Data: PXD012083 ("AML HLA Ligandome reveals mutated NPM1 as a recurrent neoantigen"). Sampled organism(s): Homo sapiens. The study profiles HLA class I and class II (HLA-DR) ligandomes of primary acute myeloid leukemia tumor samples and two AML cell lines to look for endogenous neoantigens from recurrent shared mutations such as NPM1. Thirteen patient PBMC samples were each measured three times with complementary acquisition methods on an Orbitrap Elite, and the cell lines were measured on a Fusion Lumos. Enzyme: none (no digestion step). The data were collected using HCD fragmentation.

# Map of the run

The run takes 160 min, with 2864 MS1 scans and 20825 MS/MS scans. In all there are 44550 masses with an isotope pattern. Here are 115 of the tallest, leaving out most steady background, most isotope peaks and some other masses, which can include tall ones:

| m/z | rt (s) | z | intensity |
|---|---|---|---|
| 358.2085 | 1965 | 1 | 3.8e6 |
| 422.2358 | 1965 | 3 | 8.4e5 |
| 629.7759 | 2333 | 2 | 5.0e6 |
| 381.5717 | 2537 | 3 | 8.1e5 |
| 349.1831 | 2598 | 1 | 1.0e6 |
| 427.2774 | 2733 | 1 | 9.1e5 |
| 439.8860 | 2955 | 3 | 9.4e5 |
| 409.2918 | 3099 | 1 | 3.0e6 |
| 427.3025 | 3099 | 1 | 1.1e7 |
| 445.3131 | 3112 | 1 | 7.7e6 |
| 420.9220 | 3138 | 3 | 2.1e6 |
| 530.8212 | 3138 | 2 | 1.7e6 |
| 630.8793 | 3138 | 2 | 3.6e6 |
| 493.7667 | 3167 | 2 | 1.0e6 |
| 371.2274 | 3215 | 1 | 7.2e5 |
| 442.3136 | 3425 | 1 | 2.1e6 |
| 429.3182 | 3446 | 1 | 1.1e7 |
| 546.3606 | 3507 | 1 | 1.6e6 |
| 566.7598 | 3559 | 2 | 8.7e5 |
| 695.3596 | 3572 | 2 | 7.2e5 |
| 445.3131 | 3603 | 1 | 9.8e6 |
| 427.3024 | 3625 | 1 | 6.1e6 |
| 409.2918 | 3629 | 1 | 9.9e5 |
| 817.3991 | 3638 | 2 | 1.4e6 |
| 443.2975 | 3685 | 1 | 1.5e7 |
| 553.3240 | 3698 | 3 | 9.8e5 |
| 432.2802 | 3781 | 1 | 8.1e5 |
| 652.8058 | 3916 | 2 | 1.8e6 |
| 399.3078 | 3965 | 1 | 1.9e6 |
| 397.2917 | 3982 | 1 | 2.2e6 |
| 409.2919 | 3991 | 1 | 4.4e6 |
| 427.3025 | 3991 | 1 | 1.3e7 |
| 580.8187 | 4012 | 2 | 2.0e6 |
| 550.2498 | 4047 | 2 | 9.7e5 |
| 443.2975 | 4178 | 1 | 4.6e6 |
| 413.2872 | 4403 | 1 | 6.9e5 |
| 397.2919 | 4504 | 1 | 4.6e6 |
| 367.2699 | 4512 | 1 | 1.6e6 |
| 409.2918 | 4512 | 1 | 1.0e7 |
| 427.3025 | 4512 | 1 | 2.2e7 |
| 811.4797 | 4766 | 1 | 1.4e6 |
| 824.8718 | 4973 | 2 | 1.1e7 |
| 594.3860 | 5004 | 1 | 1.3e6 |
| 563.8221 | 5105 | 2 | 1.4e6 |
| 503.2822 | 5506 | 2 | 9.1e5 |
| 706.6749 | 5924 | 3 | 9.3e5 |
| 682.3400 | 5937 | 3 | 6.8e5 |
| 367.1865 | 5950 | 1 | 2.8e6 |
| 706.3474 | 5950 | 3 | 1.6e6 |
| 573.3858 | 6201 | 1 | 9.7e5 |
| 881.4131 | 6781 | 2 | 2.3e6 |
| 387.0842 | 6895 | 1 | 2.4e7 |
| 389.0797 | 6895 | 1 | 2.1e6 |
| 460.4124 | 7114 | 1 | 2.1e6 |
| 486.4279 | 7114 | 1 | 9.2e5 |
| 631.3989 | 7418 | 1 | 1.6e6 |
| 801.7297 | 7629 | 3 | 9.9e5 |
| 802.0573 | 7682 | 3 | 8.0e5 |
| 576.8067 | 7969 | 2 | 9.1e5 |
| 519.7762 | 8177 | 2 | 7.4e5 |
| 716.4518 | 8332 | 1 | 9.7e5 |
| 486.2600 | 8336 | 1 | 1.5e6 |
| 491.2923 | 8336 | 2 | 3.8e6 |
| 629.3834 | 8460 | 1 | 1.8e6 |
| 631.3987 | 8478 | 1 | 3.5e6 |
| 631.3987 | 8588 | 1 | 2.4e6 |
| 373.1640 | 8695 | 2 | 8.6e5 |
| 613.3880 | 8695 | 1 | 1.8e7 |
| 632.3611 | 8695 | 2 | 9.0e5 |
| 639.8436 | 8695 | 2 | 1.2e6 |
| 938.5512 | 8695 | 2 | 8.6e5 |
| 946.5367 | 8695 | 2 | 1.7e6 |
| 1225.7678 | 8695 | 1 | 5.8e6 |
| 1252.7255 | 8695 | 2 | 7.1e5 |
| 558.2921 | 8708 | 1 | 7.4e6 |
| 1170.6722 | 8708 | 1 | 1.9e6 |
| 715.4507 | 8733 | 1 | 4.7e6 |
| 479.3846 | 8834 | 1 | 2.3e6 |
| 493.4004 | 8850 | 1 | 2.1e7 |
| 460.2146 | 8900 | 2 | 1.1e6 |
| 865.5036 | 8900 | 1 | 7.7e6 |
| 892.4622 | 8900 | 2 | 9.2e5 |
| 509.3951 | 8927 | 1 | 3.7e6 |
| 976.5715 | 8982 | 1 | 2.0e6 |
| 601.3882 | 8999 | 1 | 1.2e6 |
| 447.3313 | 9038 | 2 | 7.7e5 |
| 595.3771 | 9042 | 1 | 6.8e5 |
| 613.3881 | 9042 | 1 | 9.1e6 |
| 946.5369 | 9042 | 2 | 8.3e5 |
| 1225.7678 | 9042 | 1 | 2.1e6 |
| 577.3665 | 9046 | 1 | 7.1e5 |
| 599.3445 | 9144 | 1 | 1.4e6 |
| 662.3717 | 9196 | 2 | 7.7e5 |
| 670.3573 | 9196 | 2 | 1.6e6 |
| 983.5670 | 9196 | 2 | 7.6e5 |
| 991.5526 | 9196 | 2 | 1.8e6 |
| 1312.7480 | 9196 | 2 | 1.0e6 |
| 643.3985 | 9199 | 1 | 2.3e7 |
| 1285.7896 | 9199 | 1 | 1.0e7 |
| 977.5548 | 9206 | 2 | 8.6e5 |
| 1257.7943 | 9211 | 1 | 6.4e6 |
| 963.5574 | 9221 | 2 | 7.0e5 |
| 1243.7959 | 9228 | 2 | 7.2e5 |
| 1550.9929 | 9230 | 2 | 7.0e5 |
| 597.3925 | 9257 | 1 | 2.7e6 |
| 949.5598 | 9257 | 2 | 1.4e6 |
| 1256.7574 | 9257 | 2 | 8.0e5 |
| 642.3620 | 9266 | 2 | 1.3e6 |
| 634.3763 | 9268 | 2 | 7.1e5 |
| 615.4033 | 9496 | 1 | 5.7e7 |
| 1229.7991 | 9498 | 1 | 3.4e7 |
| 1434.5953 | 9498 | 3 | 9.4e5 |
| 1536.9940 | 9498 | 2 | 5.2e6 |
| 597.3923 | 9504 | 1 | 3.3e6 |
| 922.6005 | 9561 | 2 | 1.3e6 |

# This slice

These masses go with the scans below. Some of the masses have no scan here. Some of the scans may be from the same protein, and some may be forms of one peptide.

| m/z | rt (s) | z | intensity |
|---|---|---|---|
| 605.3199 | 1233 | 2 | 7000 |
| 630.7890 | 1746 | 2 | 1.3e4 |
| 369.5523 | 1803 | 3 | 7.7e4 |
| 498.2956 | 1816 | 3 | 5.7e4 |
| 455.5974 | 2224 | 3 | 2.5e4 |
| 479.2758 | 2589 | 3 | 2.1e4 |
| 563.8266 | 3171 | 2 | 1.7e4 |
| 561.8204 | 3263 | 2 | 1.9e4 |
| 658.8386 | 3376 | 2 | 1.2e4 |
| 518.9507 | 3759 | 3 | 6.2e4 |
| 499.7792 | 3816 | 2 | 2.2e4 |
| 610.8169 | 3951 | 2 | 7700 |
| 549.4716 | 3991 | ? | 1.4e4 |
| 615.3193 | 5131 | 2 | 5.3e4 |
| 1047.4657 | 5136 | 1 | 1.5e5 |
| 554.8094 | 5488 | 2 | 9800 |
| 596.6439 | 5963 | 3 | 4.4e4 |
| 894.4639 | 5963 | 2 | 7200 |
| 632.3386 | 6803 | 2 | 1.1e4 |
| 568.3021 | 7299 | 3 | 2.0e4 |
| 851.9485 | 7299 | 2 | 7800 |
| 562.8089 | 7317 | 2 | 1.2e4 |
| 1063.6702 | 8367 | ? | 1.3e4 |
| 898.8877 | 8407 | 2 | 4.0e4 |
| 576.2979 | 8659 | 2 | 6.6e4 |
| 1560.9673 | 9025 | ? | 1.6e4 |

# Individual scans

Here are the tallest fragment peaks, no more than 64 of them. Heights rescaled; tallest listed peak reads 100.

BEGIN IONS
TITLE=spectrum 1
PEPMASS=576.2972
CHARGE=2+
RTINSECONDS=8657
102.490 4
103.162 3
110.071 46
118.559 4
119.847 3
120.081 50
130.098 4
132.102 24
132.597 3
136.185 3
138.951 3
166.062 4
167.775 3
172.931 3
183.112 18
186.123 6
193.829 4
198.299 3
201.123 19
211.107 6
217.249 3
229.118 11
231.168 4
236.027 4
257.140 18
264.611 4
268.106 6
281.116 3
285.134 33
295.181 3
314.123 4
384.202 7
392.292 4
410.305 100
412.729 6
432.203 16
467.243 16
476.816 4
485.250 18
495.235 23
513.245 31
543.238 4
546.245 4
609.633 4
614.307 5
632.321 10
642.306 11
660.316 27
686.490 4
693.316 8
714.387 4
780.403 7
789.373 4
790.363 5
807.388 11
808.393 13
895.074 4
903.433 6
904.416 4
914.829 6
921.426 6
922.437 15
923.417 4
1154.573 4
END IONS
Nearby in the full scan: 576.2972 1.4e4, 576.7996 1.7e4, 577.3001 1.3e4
Ions assigned:
120.081  immonium F
110.071  immonium H
513.245  b(4)
660.316  b(5)
132.102  y(1)
495.235  b(4)-H2O
201.123  a(2)
485.250  a(4)
432.203  int(FHF)
807.388  b(6)
229.118  b(2)
642.306  b(5)-H2O
632.321  a(5)
384.202  int(VFH)
921.426  b(7)
211.107  b(2)-H2O
546.245  int(HFFN)
789.373  b(6)-H2O
231.168  y(2)
Proposed peptide: EVFHFFNVL
How sure: 0.99
Source protein: E2F-associated phosphoprotein (EAPP, Q56P03)

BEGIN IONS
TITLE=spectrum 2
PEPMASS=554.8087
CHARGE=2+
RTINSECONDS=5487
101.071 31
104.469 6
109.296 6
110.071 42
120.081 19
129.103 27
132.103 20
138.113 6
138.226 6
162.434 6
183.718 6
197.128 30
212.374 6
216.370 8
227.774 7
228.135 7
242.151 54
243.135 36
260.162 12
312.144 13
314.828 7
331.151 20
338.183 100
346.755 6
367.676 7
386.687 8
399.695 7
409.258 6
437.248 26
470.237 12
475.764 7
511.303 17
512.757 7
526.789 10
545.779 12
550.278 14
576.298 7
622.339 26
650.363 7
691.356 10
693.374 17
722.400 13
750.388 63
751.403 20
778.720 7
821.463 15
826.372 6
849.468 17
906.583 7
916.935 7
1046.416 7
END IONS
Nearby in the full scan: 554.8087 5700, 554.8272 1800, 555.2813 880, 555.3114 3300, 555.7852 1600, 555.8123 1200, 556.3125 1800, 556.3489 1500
Ions assigned:
338.183  b(3)
750.388  b(8)
242.151  y(2)-H2O
110.071  immonium H
243.135  y(2)-NH3
101.071  immonium Q
622.339  b(6)
437.248  b(4)
132.103  y(1)
849.468  b(9)
693.374  b(7)
511.303  y(10)^2
821.463  a(9)
722.400  a(8)
260.162  y(2)
228.135  int(VQ)
409.258  a(4)
Proposed peptide: SIHVGQAGVQI
How sure: 0.99
Source protein: Tubulin alpha-1B chain (TUBA1B, P68363) (or a close relative)

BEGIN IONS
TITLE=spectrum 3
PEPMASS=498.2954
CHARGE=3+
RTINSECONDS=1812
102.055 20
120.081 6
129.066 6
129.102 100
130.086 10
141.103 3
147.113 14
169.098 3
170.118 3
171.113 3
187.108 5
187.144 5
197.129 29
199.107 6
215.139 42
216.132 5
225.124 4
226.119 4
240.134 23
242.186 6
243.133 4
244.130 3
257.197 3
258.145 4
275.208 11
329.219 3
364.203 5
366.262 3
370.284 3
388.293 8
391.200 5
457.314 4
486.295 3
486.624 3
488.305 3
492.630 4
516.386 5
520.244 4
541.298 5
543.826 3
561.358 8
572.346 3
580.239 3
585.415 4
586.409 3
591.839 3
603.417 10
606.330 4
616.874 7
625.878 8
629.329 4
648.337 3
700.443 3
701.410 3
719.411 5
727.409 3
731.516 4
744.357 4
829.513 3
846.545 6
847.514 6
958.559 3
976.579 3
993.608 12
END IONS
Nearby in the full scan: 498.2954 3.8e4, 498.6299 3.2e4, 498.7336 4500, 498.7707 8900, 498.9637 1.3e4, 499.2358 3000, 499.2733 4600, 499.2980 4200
Ions assigned:
129.102  y(1)-H2O
215.139  a(2)
240.134  int(EK-H2O)
102.055  a(1)
147.113  y(1)
993.608  y(8)
275.208  y(2)
130.086  y(1)-NH3
603.417  y(5)
388.293  y(3)
561.358  y(9)^2
625.878  y(10)^2
616.874  y(10)-H2O^2
846.545  y(7)
242.186  int(KL)
120.081  immonium F
391.200  int(KFD)
516.386  y(4)
216.132  int(KS)
243.133  b(2)
629.329  b(5)-H2O
457.314  int(KSKL)
744.357  b(6)-H2O
731.516  y(6)
258.145  int(EK)
225.124  b(2)-H2O
585.415  y(5)-H2O
520.244  int(EKFD)
488.305  y(8)-H2O^2
244.130  int(DK)
257.197  y(2)-H2O
329.219  int(SKL)
370.284  y(3)-H2O
976.579  y(8)-NH3
829.513  y(7)-NH3
366.262  y(6)^2
Proposed peptide: EIEKFDKSKLKK
How sure: 0.99
Source protein: Thymosin beta-4 (TMSB4X, P62328) (or a close relative)

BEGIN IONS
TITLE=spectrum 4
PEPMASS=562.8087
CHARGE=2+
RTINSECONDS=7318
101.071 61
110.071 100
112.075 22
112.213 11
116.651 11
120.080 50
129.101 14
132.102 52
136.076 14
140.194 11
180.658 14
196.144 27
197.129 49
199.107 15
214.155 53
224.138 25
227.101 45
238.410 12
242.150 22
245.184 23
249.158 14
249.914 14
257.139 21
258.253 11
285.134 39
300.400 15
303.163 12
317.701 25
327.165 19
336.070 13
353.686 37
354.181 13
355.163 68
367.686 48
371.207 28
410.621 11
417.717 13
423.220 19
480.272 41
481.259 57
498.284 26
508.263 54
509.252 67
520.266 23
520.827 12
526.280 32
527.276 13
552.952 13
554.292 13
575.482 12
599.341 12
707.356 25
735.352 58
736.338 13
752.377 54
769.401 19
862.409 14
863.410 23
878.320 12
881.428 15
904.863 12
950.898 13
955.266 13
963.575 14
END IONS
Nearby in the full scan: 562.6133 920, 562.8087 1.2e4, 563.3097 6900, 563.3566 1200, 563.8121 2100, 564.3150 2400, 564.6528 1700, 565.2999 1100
Ions assigned:
110.071  immonium H
355.163  int(PEQ)
509.252  b(4)-NH3
101.071  a(1)
735.352  b(6)-NH3
752.377  b(6)
508.263  b(4)-H2O
214.155  a(2)
132.102  y(1)
120.080  immonium F
367.686  b(6)-H2O^2
227.101  int(PE)
285.134  int(FH)
526.280  b(4)
371.207  b(3)-H2O
498.284  a(4)
224.138  b(2)-H2O
863.410  b(7)-NH3
245.184  y(2)
242.150  b(2)
257.139  int(FH-CO)
199.107  int(PE-CO)
862.409  b(7)-H2O
554.292  precursor-NH3^2
303.163  b(5)-H2O^2
599.341  y(5)
Proposed peptide: QLFHPEQLI
How sure: 0.50
Runners-up: QIFHPEQLI, probability 0.50
I/L variants: identical fragment masses.
Source protein: Tubulin alpha-1B chain (TUBA1B, P68363) (or a close relative)

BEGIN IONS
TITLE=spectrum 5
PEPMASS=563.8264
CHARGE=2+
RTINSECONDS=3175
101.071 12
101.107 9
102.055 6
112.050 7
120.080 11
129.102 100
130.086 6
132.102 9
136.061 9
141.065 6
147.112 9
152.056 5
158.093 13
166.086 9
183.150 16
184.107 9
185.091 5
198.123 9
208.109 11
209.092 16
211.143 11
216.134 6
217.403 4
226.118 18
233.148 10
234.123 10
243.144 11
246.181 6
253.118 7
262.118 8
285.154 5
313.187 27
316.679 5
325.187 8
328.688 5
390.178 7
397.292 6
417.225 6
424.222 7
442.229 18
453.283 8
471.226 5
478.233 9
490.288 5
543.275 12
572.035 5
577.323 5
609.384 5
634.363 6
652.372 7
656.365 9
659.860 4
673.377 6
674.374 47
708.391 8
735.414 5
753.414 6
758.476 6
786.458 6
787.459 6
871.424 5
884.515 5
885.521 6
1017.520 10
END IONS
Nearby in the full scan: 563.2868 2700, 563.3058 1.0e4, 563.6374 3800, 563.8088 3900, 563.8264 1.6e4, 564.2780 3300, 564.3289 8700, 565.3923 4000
Ions assigned:
674.374  y(6)
313.187  int(PSK)
226.118  b(2)-NH3
442.229  int(PSKE)
543.275  int(PSKET)
243.144  b(2)
233.148  y(2)
656.365  y(6)-H2O
101.107  a(1)
132.102  y(1)
453.283  b(4)
325.187  int(NPL)
652.372  int(PLPSKE)
102.055  immonium E
787.459  y(7)
490.288  y(4)
884.515  y(8)
577.323  y(5)
328.688  y(6)-H2O^2
Proposed peptide: KNPLPSKETI
How sure: 0.99
Source protein: Thymosin beta-4 (TMSB4X, P62328)

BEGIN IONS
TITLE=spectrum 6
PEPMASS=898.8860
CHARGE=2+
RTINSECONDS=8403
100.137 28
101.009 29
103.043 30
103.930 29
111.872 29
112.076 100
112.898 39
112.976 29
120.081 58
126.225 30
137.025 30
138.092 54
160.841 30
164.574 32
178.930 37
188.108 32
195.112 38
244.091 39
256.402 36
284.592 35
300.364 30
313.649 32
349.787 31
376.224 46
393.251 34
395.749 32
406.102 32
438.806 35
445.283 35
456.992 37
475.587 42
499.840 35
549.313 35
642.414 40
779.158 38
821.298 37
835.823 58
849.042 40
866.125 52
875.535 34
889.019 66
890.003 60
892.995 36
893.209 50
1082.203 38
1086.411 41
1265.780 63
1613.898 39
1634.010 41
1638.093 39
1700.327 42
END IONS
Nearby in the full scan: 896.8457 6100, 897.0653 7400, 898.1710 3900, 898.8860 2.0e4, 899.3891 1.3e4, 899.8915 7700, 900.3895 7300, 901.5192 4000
Ions assigned: -
Proposed peptide: unknown

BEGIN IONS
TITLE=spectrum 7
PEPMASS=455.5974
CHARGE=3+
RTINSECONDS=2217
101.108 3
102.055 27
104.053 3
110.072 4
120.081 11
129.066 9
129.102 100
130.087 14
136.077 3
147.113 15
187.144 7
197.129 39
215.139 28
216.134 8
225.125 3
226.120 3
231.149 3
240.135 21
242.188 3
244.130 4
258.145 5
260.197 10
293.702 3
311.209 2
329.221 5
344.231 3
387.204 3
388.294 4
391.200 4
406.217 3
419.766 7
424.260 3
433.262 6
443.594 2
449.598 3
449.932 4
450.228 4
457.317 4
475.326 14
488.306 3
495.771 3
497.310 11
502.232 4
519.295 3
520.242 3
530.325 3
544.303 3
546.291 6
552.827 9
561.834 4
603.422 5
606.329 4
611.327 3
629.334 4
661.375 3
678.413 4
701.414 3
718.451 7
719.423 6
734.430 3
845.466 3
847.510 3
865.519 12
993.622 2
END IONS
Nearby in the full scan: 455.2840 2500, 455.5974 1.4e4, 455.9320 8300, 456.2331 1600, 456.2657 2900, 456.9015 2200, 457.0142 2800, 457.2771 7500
Relative to scan 3, the neutral mass is about 128.09 Da lighter. Shared peaks include scan 3's y(1). Shifted by that mass: that scan's y(3) to 260.197 (y(2) here), y(4) to 388.294 (y(3) here), y(5) to 475.326 (y(4) here), y(6) to 603.422 (y(5) here), y(7) to 718.451 (y(6) here).
Ions assigned:
129.102  y(1)-H2O
215.139  a(2)
102.055  a(1)
240.135  int(EK-H2O)
147.113  y(1)
130.087  y(1)-NH3
475.326  y(4)
865.519  y(7)
120.081  immonium F
497.310  y(8)^2
260.197  y(2)
552.827  y(9)-H2O^2
216.134  int(KS)
718.451  y(6)
433.262  y(7)^2
329.221  int(SKL)
603.422  y(5)
258.145  int(EK)
561.834  y(9)^2
457.317  y(4)-H2O
391.200  int(KFD)
244.130  int(DK)
449.932  precursor-H2O^3 iso1
388.294  y(3)
629.334  b(5)-H2O
449.598  precursor-H2O^3
519.295  int(KFDK)
225.125  b(2)-H2O
544.303  b(9)-H2O^2
488.306  y(8)-H2O^2
701.414  y(6)-NH3
101.108  immonium K
520.242  int(EKFD)
847.510  y(7)-H2O
293.702  y(5)-NH3^2
344.231  int(KSK)
424.260  y(7)-H2O^2
242.188  y(2)-H2O
311.209  int(SKL-H2O)
993.622  y(8)
Proposed peptide: EIEKFDKSKLK
How sure: 0.99
Source protein: Thymosin beta-4 (TMSB4X, P62328) (or a close relative)

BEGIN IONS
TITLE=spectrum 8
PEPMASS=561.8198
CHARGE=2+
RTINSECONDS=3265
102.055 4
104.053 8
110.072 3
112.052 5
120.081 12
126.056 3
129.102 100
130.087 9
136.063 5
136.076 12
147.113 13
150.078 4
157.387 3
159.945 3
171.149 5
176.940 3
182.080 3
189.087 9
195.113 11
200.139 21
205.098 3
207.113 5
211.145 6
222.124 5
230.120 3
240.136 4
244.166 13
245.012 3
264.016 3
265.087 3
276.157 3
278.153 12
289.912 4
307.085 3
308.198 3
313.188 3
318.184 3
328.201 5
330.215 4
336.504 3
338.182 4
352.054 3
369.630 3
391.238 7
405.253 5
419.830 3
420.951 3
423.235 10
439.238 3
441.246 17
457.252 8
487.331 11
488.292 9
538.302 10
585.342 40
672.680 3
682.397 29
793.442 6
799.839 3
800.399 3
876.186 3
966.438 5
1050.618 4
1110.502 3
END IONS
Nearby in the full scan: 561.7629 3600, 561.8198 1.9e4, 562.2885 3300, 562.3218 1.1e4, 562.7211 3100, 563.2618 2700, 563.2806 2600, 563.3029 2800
Ions assigned:
129.102  y(1)-H2O
585.342  y(5)
682.397  y(6)
441.246  b(4)
147.113  y(1)
278.153  y(2)
423.235  b(4)-H2O
538.302  b(5)
488.292  y(4)
130.087  y(1)-NH3
104.053  immonium M
391.238  y(3)
793.442  y(7)-NH3
328.201  int(AKQ)
405.253  int(PPPL)
439.238  int(PPLM)
318.184  b(6)^2
308.198  int(PPL)
313.188  b(3)
Proposed peptide: (ac)-AAKQPPPLMK
How sure: 0.99
Source protein: Tumor protein p53-inducible protein 11 (TP53I11, O14683)

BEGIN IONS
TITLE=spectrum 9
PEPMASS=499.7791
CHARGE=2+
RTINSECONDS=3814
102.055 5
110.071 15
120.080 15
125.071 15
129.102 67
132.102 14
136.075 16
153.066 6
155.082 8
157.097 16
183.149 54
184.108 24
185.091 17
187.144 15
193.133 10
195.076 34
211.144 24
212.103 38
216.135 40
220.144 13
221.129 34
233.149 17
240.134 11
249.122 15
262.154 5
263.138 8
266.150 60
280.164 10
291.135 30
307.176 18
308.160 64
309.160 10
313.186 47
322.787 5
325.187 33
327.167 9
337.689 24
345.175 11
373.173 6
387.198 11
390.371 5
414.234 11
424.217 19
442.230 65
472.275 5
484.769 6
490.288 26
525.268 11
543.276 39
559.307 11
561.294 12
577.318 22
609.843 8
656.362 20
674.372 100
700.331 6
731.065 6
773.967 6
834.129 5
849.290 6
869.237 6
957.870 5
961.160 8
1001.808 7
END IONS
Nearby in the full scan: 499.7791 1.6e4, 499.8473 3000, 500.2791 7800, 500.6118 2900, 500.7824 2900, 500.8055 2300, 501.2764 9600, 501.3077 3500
Relative to scan 5, this peptide measures about 128.09 Da lighter. Shared peaks include that scan's y(1), y(2), y(4), y(5) and y(6). Shifted by that mass: scan 5's b(4) to 325.187 (b(3) here).
Ions assigned:
674.372  y(6)
442.230  int(PSKE)
308.160  b(3)-NH3
313.186  int(PSK)
543.276  int(PSKET)
212.103  b(2)
195.076  b(2)-NH3
325.187  b(3)
490.288  y(4)
337.689  y(6)^2
184.108  a(2)
577.318  y(5)
656.362  y(6)-H2O
307.176  b(3)-H2O
233.149  y(2)
132.102  y(1)
559.307  y(5)-H2O
345.175  int(SKE)
327.167  int(SKE-H2O)
472.275  y(4)-H2O
102.055  immonium E
Proposed peptide: NPLPSKETI
How sure: 0.99
Source protein: Thymosin beta-4 (TMSB4X, P62328)

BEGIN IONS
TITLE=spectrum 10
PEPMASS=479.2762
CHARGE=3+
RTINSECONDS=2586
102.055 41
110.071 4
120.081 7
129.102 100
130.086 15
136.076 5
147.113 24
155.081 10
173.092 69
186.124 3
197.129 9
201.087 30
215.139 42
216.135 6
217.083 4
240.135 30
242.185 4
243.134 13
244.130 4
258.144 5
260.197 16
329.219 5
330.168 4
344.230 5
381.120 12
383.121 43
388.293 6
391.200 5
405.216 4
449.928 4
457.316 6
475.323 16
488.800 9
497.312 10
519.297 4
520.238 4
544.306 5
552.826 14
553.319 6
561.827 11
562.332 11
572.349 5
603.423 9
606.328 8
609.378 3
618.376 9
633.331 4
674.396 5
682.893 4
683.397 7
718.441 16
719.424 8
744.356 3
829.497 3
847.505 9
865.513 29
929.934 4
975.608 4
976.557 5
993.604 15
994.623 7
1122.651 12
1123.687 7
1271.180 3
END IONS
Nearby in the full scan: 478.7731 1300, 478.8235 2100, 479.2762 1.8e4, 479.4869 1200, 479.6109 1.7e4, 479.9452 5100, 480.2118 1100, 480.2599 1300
Relative to scan 7, this peptide measures about 71.04 Da heavier. Shared peaks include that scan's y(3), y(4), y(5), y(6), y(7), y(8), y(8)^2 and y(9)^2.
Ions assigned:
129.102  y(1)-H2O
173.092  a(2)
215.139  int(EI-CO)
102.055  immonium E
240.135  int(EK-H2O)
201.087  b(2)
865.513  y(7)
147.113  y(1)
475.323  y(4)
718.441  y(6)
260.197  y(2)
993.604  y(8)
130.086  y(1)-NH3
552.826  y(9)-H2O^2
243.134  int(EI)
1122.651  y(9)
562.332  y(9)^2 iso1
561.827  y(9)^2
497.312  y(8)^2
603.423  y(5)
618.376  y(10)^2
847.505  y(7)-H2O
488.800  y(8)-NH3^2
683.397  y(11)^2 iso1
120.081  immonium F
216.135  int(KS)
553.319  y(9)-NH3^2
388.293  y(3)
457.316  y(4)-H2O
258.144  int(EK)
391.200  int(KFD)
329.219  int(SKL)
344.230  int(KSK)
682.893  y(11)^2
975.608  y(8)-H2O
242.185  y(2)-H2O
405.216  int(EKF)
520.238  int(EKFD)
244.130  int(DK)
Proposed peptide: AEIEKFDKSKLK
How sure: 0.99
Source protein: Thymosin beta-4 (TMSB4X, P62328) (or a close relative)

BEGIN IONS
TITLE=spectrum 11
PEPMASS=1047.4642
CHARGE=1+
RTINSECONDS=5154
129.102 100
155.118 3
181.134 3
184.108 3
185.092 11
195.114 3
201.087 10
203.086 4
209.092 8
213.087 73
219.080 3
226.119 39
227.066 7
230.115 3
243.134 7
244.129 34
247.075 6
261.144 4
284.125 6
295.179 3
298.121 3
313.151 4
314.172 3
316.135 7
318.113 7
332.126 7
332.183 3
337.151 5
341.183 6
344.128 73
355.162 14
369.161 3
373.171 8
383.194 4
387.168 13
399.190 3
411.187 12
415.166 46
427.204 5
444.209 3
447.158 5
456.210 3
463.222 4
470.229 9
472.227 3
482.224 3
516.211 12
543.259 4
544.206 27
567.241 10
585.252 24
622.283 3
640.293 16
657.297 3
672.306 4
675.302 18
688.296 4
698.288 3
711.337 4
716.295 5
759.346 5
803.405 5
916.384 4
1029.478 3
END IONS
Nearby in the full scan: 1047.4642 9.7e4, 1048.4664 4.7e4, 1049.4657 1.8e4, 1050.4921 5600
Ions assigned:
585.252  b(5)
675.302  y(6)
567.241  b(5)-H2O
470.229  b(4)
373.171  b(3)
243.134  y(2)-H2O
716.295  b(6)
803.405  y(7)
688.296  a(6)
916.384  b(8)
261.144  y(2)
463.222  y(4)
657.297  y(6)-H2O
698.288  b(6)-H2O
314.172  y(3)-H2O
332.183  y(3)
Proposed peptide: (ac)-SDKPDMAEI
How sure: 0.90
Source protein: Thymosin beta-4 (TMSB4X, P62328)

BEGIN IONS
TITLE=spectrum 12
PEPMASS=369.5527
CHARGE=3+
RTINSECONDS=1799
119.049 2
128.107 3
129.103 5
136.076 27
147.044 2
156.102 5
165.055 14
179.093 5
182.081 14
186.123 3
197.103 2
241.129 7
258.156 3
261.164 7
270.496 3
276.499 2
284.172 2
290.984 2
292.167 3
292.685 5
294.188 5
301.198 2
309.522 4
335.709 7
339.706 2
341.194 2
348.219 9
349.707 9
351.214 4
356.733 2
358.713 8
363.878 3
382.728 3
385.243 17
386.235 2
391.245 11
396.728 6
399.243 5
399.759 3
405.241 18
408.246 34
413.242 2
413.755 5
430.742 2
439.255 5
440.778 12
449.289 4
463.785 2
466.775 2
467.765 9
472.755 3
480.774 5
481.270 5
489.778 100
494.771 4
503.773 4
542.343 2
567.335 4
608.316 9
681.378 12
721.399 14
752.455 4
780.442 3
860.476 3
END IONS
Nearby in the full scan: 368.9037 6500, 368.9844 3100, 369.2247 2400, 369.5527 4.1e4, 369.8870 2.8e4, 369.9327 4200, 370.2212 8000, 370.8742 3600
Ions assigned:
489.778  y(8)^2
136.076  immonium Y
405.241  b(7)-NH3^2
721.399  y(6)
182.081  y(1)
348.219  b(6)-NH3^2
608.316  y(5)
439.255  y(7)^2
413.755  b(7)^2
480.774  y(8)-H2O^2
363.878  precursor-NH3^3
258.156  int(TR)
860.476  y(7)-NH3
356.733  b(6)^2
430.742  y(7)-NH3^2
Proposed peptide: KTRLGRNVY
How sure: 0.99
Source protein: Protein Red (IK, Q13123)

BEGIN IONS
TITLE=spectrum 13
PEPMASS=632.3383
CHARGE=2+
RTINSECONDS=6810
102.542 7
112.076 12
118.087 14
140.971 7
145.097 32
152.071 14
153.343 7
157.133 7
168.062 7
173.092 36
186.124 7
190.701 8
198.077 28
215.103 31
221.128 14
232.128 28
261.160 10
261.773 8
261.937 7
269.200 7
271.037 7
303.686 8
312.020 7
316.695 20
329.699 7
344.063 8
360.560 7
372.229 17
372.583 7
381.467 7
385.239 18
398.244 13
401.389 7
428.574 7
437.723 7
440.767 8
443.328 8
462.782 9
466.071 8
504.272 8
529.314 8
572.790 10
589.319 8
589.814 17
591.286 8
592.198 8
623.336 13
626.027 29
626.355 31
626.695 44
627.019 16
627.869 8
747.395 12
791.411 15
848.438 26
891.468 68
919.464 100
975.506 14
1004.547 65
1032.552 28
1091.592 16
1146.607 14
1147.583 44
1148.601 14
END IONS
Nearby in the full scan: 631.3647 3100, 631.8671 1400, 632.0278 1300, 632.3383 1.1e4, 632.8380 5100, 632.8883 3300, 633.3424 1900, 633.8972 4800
Ions assigned:
919.464  b(9)
891.468  y(8)
1004.547  y(9)
173.092  b(2)
145.097  a(2)
215.103  y(2)-NH3
1032.552  b(10)
232.128  y(2)
848.438  b(8)
1091.592  y(10)
791.411  b(7)
118.087  y(1)
1146.607  b(11)
623.336  precursor-H2O^2
398.244  y(4)-H2O
529.314  b(5)
437.723  y(8)-NH3^2
Proposed peptide: TASLRFDGALNV
How sure: 0.99
Source protein: Tubulin alpha-1B chain (TUBA1B, P68363) (or a close relative)

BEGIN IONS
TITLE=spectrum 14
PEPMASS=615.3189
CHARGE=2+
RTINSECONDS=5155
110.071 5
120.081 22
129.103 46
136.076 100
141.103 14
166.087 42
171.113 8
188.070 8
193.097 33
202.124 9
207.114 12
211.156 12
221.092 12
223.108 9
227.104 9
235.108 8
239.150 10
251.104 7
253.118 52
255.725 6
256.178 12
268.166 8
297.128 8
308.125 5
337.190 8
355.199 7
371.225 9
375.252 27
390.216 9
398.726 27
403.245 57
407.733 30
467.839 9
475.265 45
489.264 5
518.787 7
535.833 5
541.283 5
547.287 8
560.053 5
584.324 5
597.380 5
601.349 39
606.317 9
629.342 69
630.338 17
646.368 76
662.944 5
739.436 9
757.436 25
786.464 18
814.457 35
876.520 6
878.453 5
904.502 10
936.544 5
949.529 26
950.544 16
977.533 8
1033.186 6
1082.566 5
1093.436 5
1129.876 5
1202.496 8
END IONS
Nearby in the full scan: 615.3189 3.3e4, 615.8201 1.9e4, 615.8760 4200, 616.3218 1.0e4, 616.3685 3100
Ions assigned:
136.076  immonium Y
629.342  b(5)
403.245  b(3)
253.118  y(2)
166.087  y(1)
601.349  a(5)
814.457  b(7)
193.097  int(GY-CO)
407.733  b(7)^2
398.726  b(7)-H2O^2
375.252  a(3)
757.436  b(6)
120.081  immonium F
786.464  a(7)
221.092  int(GY)
256.178  b(2)
239.150  b(2)-NH3
227.104  int(PE)
223.108  int(YS-CO)
606.317  precursor-H2O^2
235.108  y(2)-H2O
337.190  int(PEK-H2O)
251.104  int(YS)
355.199  int(PEK)
489.264  b(8)^2
308.125  int(GYS)
Proposed peptide: RVFPEKGYSF
How sure: 0.99
Source protein: Nucleolysin TIAR (TIAL1, Q01085)

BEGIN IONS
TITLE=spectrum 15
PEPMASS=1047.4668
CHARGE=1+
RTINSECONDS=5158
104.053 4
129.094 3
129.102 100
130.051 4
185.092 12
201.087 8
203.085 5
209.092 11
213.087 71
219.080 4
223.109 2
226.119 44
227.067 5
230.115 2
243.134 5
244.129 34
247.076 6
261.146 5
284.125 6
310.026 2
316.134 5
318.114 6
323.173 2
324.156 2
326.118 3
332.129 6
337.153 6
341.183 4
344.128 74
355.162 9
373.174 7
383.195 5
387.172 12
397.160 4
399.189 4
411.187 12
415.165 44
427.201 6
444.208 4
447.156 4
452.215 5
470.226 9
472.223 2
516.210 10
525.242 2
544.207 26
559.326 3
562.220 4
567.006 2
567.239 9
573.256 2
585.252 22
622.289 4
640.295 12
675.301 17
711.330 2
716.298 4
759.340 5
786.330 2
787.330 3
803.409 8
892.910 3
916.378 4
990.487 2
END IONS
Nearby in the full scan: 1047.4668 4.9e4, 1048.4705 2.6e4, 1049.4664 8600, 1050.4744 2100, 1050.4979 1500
Same precursor as scan 11 and at about the same time. Shared peaks include scan 11's b(3), b(4), b(5), b(6), b(8), y(2), y(6) and y(7).
Ions assigned:
585.252  b(5)
675.301  y(6)
470.226  b(4)
567.239  b(5)-H2O
803.409  y(7)
373.174  b(3)
759.340  a(7)
452.215  b(4)-H2O
243.134  y(2)-H2O
261.146  y(2)
104.053  immonium M
130.051  b(1)
716.298  b(6)
916.378  b(8)
787.330  b(7)
Proposed peptide: (ac)-SDKPDMAEI
How sure: 0.90
Source protein: Thymosin beta-4 (TMSB4X, P62328)

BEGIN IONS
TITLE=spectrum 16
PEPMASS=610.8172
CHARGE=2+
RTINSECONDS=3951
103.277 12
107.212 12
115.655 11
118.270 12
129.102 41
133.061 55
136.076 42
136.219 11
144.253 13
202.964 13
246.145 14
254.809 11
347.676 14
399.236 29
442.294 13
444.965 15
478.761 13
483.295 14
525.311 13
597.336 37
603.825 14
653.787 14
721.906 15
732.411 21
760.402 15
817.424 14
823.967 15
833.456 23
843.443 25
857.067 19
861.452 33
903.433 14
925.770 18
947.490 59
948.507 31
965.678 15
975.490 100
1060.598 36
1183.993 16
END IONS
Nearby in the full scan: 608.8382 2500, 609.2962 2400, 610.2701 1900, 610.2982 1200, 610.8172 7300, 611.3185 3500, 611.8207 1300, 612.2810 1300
Ions assigned:
975.490  b(8)
133.061  y(1)
136.076  immonium Y
597.336  b(5)
861.452  b(7)
399.236  b(3)
843.443  b(7)-H2O
833.456  a(7)
732.411  a(6)
760.402  b(6)
246.145  y(2)
Proposed peptide: IERPTYTNLN
How sure: 0.99
Source protein: Tubulin alpha-1B chain (TUBA1B, P68363) (or a close relative)

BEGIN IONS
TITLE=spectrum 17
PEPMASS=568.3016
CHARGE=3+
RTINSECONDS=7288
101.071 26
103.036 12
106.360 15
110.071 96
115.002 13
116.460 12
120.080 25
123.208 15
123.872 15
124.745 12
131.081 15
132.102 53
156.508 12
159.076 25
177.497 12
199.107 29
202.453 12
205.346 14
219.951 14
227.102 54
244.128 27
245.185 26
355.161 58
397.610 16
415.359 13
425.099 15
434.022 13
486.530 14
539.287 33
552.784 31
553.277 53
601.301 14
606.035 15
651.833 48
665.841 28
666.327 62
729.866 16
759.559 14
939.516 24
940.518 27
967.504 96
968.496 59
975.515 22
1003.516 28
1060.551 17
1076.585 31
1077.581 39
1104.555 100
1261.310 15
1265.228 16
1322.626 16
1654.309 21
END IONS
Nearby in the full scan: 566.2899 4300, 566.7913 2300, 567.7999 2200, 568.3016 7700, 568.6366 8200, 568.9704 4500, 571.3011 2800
Ions assigned:
1104.555  b(9)
110.071  immonium H
967.504  b(8)
355.161  int(PEQ)
132.102  y(1)
552.784  b(9)^2
665.841  b(11)^2
101.071  immonium Q
245.185  y(2)
120.080  immonium F
159.076  b(2)
729.866  b(12)^2
131.081  a(2)
601.301  b(10)^2
Proposed peptide: TGTYRQLFHPEQLI
How sure: 0.99
Source protein: Tubulin alpha-1B chain (TUBA1B, P68363) (or a close relative)

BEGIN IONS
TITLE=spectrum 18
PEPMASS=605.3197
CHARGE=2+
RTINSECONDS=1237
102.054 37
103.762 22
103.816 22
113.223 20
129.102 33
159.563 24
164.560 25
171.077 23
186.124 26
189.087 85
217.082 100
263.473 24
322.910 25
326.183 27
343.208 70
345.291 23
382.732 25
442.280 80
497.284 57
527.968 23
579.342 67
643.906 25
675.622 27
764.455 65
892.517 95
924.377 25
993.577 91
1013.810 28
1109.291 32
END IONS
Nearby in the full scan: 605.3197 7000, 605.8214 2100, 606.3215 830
Ions assigned:
217.082  b(2)
892.517  y(9)
993.577  y(10)
189.087  a(2)
442.280  y(4)
343.208  y(3)
579.342  y(5)
764.455  y(7)
497.284  y(10)^2
102.054  immonium E
326.183  y(3)-NH3
186.124  int(GK)
382.732  y(7)^2
Proposed peptide: SETGAGKHVPRA
How sure: 0.99
Source protein: Tubulin alpha-1B chain (TUBA1B, P68363) (or a close relative)

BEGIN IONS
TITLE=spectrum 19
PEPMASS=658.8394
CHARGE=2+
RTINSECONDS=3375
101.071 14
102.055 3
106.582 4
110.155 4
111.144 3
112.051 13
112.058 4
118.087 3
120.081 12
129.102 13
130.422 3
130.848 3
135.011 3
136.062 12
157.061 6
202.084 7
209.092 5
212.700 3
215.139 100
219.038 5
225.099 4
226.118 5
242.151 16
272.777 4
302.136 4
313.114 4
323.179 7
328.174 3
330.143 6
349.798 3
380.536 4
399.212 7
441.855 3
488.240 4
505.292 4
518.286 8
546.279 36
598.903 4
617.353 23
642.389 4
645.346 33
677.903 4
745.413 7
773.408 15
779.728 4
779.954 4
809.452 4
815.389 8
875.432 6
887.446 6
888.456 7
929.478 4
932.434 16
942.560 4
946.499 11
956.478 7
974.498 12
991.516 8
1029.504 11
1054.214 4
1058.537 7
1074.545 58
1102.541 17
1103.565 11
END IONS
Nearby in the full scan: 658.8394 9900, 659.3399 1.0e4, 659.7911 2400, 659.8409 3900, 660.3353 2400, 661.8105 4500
Ions assigned:
215.139  y(2)
1074.545  a(11)
546.279  b(6)
645.346  b(7)
617.353  a(7)
1102.541  b(11)
773.408  b(8)
101.071  immonium Q
120.081  immonium F
974.498  b(10)
1103.565  y(11)
1029.504  y(10)-NH3
518.286  a(6)
956.478  b(10)-H2O
323.179  b(7)^2
888.456  b(9) iso1
399.212  b(5)
745.413  a(8)
202.084  int(NS)
887.446  b(9)
330.143  int(QNS)
226.118  int(QP)
328.174  b(4)
118.087  y(1)
Proposed peptide: RGGGAFVQNSQPV
How sure: 0.99
Source protein: Kinesin-1 heavy chain (KIF5B, P33176)

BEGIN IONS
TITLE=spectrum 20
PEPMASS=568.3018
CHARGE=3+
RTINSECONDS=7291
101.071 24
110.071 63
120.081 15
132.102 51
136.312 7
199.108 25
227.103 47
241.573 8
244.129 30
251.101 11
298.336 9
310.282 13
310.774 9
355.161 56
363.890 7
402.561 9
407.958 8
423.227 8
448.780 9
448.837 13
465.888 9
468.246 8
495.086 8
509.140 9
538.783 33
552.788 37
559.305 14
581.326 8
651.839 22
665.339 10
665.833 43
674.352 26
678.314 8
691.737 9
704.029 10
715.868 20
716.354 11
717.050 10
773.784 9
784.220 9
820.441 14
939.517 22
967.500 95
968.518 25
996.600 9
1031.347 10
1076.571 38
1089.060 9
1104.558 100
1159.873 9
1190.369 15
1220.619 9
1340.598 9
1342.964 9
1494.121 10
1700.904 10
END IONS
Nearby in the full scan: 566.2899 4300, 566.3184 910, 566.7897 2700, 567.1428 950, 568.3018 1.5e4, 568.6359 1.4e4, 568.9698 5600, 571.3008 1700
The same precursor as scan 17 and at about the same time. Recurring here: that scan's b(8), b(9), b(9)^2, b(11)^2 and y(1).
Ions assigned:
1104.558  b(9)
967.500  b(8)
110.071  immonium H
355.161  int(PEQ)
132.102  y(1)
665.833  b(11)^2
1076.571  a(9)
552.788  b(9)^2
101.071  immonium Q
120.081  immonium F
820.441  b(7)
581.326  y(5)-H2O
468.246  int(PEQL)
Proposed peptide: TGTYRQLFHPEQLI
How sure: 0.90
Source protein: Tubulin alpha-1B chain (TUBA1B, P68363) (or a close relative)

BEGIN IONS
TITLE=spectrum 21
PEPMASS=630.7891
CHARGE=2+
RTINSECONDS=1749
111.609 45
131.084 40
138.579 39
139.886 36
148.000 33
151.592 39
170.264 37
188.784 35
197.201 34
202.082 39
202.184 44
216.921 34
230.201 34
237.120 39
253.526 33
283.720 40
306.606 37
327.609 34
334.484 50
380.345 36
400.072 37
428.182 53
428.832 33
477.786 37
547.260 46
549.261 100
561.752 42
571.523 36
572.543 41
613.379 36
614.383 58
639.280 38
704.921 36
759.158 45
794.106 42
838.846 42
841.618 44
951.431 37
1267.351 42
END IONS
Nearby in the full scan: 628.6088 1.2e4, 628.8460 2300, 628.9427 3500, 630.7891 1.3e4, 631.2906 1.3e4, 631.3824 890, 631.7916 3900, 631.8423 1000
Ions assigned: -
Proposed peptide: no reliable match

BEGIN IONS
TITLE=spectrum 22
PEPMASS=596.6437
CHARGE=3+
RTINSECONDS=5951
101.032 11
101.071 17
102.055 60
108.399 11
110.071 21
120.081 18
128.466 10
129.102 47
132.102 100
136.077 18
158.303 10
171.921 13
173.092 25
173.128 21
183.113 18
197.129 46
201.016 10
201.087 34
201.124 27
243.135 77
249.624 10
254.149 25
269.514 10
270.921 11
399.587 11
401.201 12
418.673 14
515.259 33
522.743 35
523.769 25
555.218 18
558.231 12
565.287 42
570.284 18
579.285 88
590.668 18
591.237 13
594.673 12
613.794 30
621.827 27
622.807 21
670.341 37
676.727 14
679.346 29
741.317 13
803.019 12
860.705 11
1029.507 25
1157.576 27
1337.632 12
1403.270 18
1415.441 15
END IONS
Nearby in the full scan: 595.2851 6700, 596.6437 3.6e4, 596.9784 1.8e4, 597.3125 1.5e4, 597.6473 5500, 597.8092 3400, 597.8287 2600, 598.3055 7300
Ions assigned:
132.102  y(1)
579.285  b(10)^2
243.135  y(2)-H2O
102.055  immonium E
670.341  b(12)-H2O^2
201.087  int(AE)
515.259  b(9)^2
679.346  b(12)^2
201.124  b(2)
1157.576  b(10)
173.092  int(AE-CO)
254.149  b(3)-H2O
1029.507  b(9)
173.128  a(2)
110.071  immonium H
136.077  immonium Y
183.113  b(2)-H2O
570.284  b(10)-H2O^2
101.071  immonium Q
401.201  b(4)
558.231  int(YHEQ)
Proposed peptide: ISAEKAYHEQLSVAEI
How sure: 0.90
Source protein: Tubulin alpha-1B chain (TUBA1B, P68363) (or a close relative)

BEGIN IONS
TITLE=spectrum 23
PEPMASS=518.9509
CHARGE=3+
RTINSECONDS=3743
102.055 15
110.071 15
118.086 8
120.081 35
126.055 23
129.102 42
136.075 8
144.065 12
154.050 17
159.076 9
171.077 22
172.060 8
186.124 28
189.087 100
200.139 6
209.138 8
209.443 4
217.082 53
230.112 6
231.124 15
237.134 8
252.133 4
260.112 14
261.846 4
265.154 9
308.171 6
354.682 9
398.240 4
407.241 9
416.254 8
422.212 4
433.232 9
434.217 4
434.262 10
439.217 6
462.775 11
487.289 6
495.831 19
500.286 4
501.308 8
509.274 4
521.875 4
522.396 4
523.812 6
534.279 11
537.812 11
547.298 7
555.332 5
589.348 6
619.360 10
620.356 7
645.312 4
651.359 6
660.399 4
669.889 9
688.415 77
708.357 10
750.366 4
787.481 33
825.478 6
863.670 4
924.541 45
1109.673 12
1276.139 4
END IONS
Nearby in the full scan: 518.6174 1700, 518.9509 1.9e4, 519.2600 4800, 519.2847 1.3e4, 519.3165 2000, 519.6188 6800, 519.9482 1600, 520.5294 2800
Relative to scan 18, the neutral mass is about 345.21 Da heavier. The peaks in common include that scan's b(2). Moved by the same mass, divided by the ion's charge: that scan's y(3) to 688.415 (y(6) here), y(4) to 787.481 (y(7) here), y(5) to 924.541 (y(8) here), y(7)^2 to 555.332 (y(10)^2 here), y(10)^2 to 669.889 (y(13)^2 here).
Ions assigned:
189.087  a(2)
688.415  y(6)
217.082  b(2)
924.541  y(8)
120.081  immonium F
787.481  y(7)
186.124  int(GK)
102.055  immonium E
110.071  immonium H
462.775  y(8)^2
619.360  y(12)^2
669.889  y(13)^2
159.076  int(TG)
265.154  y(2)
118.086  y(1)
209.138  int(HV-CO)
237.134  int(HV)
230.112  int(TGA)
555.332  y(10)^2
434.217  b(9)^2
Proposed peptide: SETGAGKHVPRAVFV
How sure: 0.99
Source protein: Tubulin alpha-1B chain (TUBA1B, P68363) (or a close relative)

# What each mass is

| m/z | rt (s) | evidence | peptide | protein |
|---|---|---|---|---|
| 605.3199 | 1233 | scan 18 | SETGAGKHVPRA | TUBA1B (or a close relative) |
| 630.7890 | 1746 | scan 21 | unlabelled | - |
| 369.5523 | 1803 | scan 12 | KTRLGRNVY | IK |
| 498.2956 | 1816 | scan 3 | EIEKFDKSKLKK | TMSB4X (or a close relative) |
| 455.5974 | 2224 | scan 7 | EIEKFDKSKLK | TMSB4X (or a close relative) |
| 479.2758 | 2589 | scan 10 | AEIEKFDKSKLK | TMSB4X (or a close relative) |
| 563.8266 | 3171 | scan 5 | KNPLPSKETI | TMSB4X |
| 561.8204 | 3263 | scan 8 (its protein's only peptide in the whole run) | (ac)-AAKQPPPLMK | TP53I11 (rests on one peptide) |
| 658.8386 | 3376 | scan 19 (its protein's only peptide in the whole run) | RGGGAFVQNSQPV | KIF5B (rests on one peptide) |
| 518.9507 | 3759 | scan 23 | SETGAGKHVPRAVFV | TUBA1B (or a close relative) |
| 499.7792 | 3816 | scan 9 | NPLPSKETI | TMSB4X |
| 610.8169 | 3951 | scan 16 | IERPTYTNLN | TUBA1B (or a close relative) |
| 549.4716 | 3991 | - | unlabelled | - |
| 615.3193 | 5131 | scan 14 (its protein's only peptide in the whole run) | RVFPEKGYSF | TIAL1 (rests on one peptide) |
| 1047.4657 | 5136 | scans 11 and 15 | (ac)-SDKPDMAEI | TMSB4X |
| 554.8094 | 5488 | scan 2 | SIHVGQAGVQI | TUBA1B (or a close relative) |
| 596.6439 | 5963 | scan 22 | ISAEKAYHEQLSVAEI | TUBA1B (or a close relative) |
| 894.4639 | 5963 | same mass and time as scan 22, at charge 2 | ISAEKAYHEQLSVAEI | TUBA1B (or a close relative) |
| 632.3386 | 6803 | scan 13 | TASLRFDGALNV | TUBA1B (or a close relative) |
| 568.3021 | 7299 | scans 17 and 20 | TGTYRQLFHPEQLI | TUBA1B (or a close relative) |
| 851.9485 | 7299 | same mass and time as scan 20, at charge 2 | TGTYRQLFHPEQLI | TUBA1B (or a close relative) |
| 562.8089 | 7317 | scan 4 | QLFHPEQLI (I or L uncertain) | TUBA1B (or a close relative) |
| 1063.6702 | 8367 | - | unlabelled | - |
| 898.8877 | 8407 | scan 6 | unlabelled | - |
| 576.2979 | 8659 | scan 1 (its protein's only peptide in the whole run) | EVFHFFNVL | EAPP (rests on one peptide) |
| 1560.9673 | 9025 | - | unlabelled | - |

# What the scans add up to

- Scans 2, 4, 13, 16, 17, 18, 20, 22 and 23: 8 peptides of Tubulin alpha-1B chain (TUBA1B, P68363). These scans cover residues 6-16, 54-68, 80-93, 219-228, 239-250 and 276-291 of its 451 residues. Each could also come from a close relative.
- Scans 3, 5, 7, 9, 10, 11 and 15: 6 peptides of Thymosin beta-4 (TMSB4X, P62328). These scans cover residues 2-20 and 26-35 of its 44 residues. 3 of the peptides could also come from a close relative.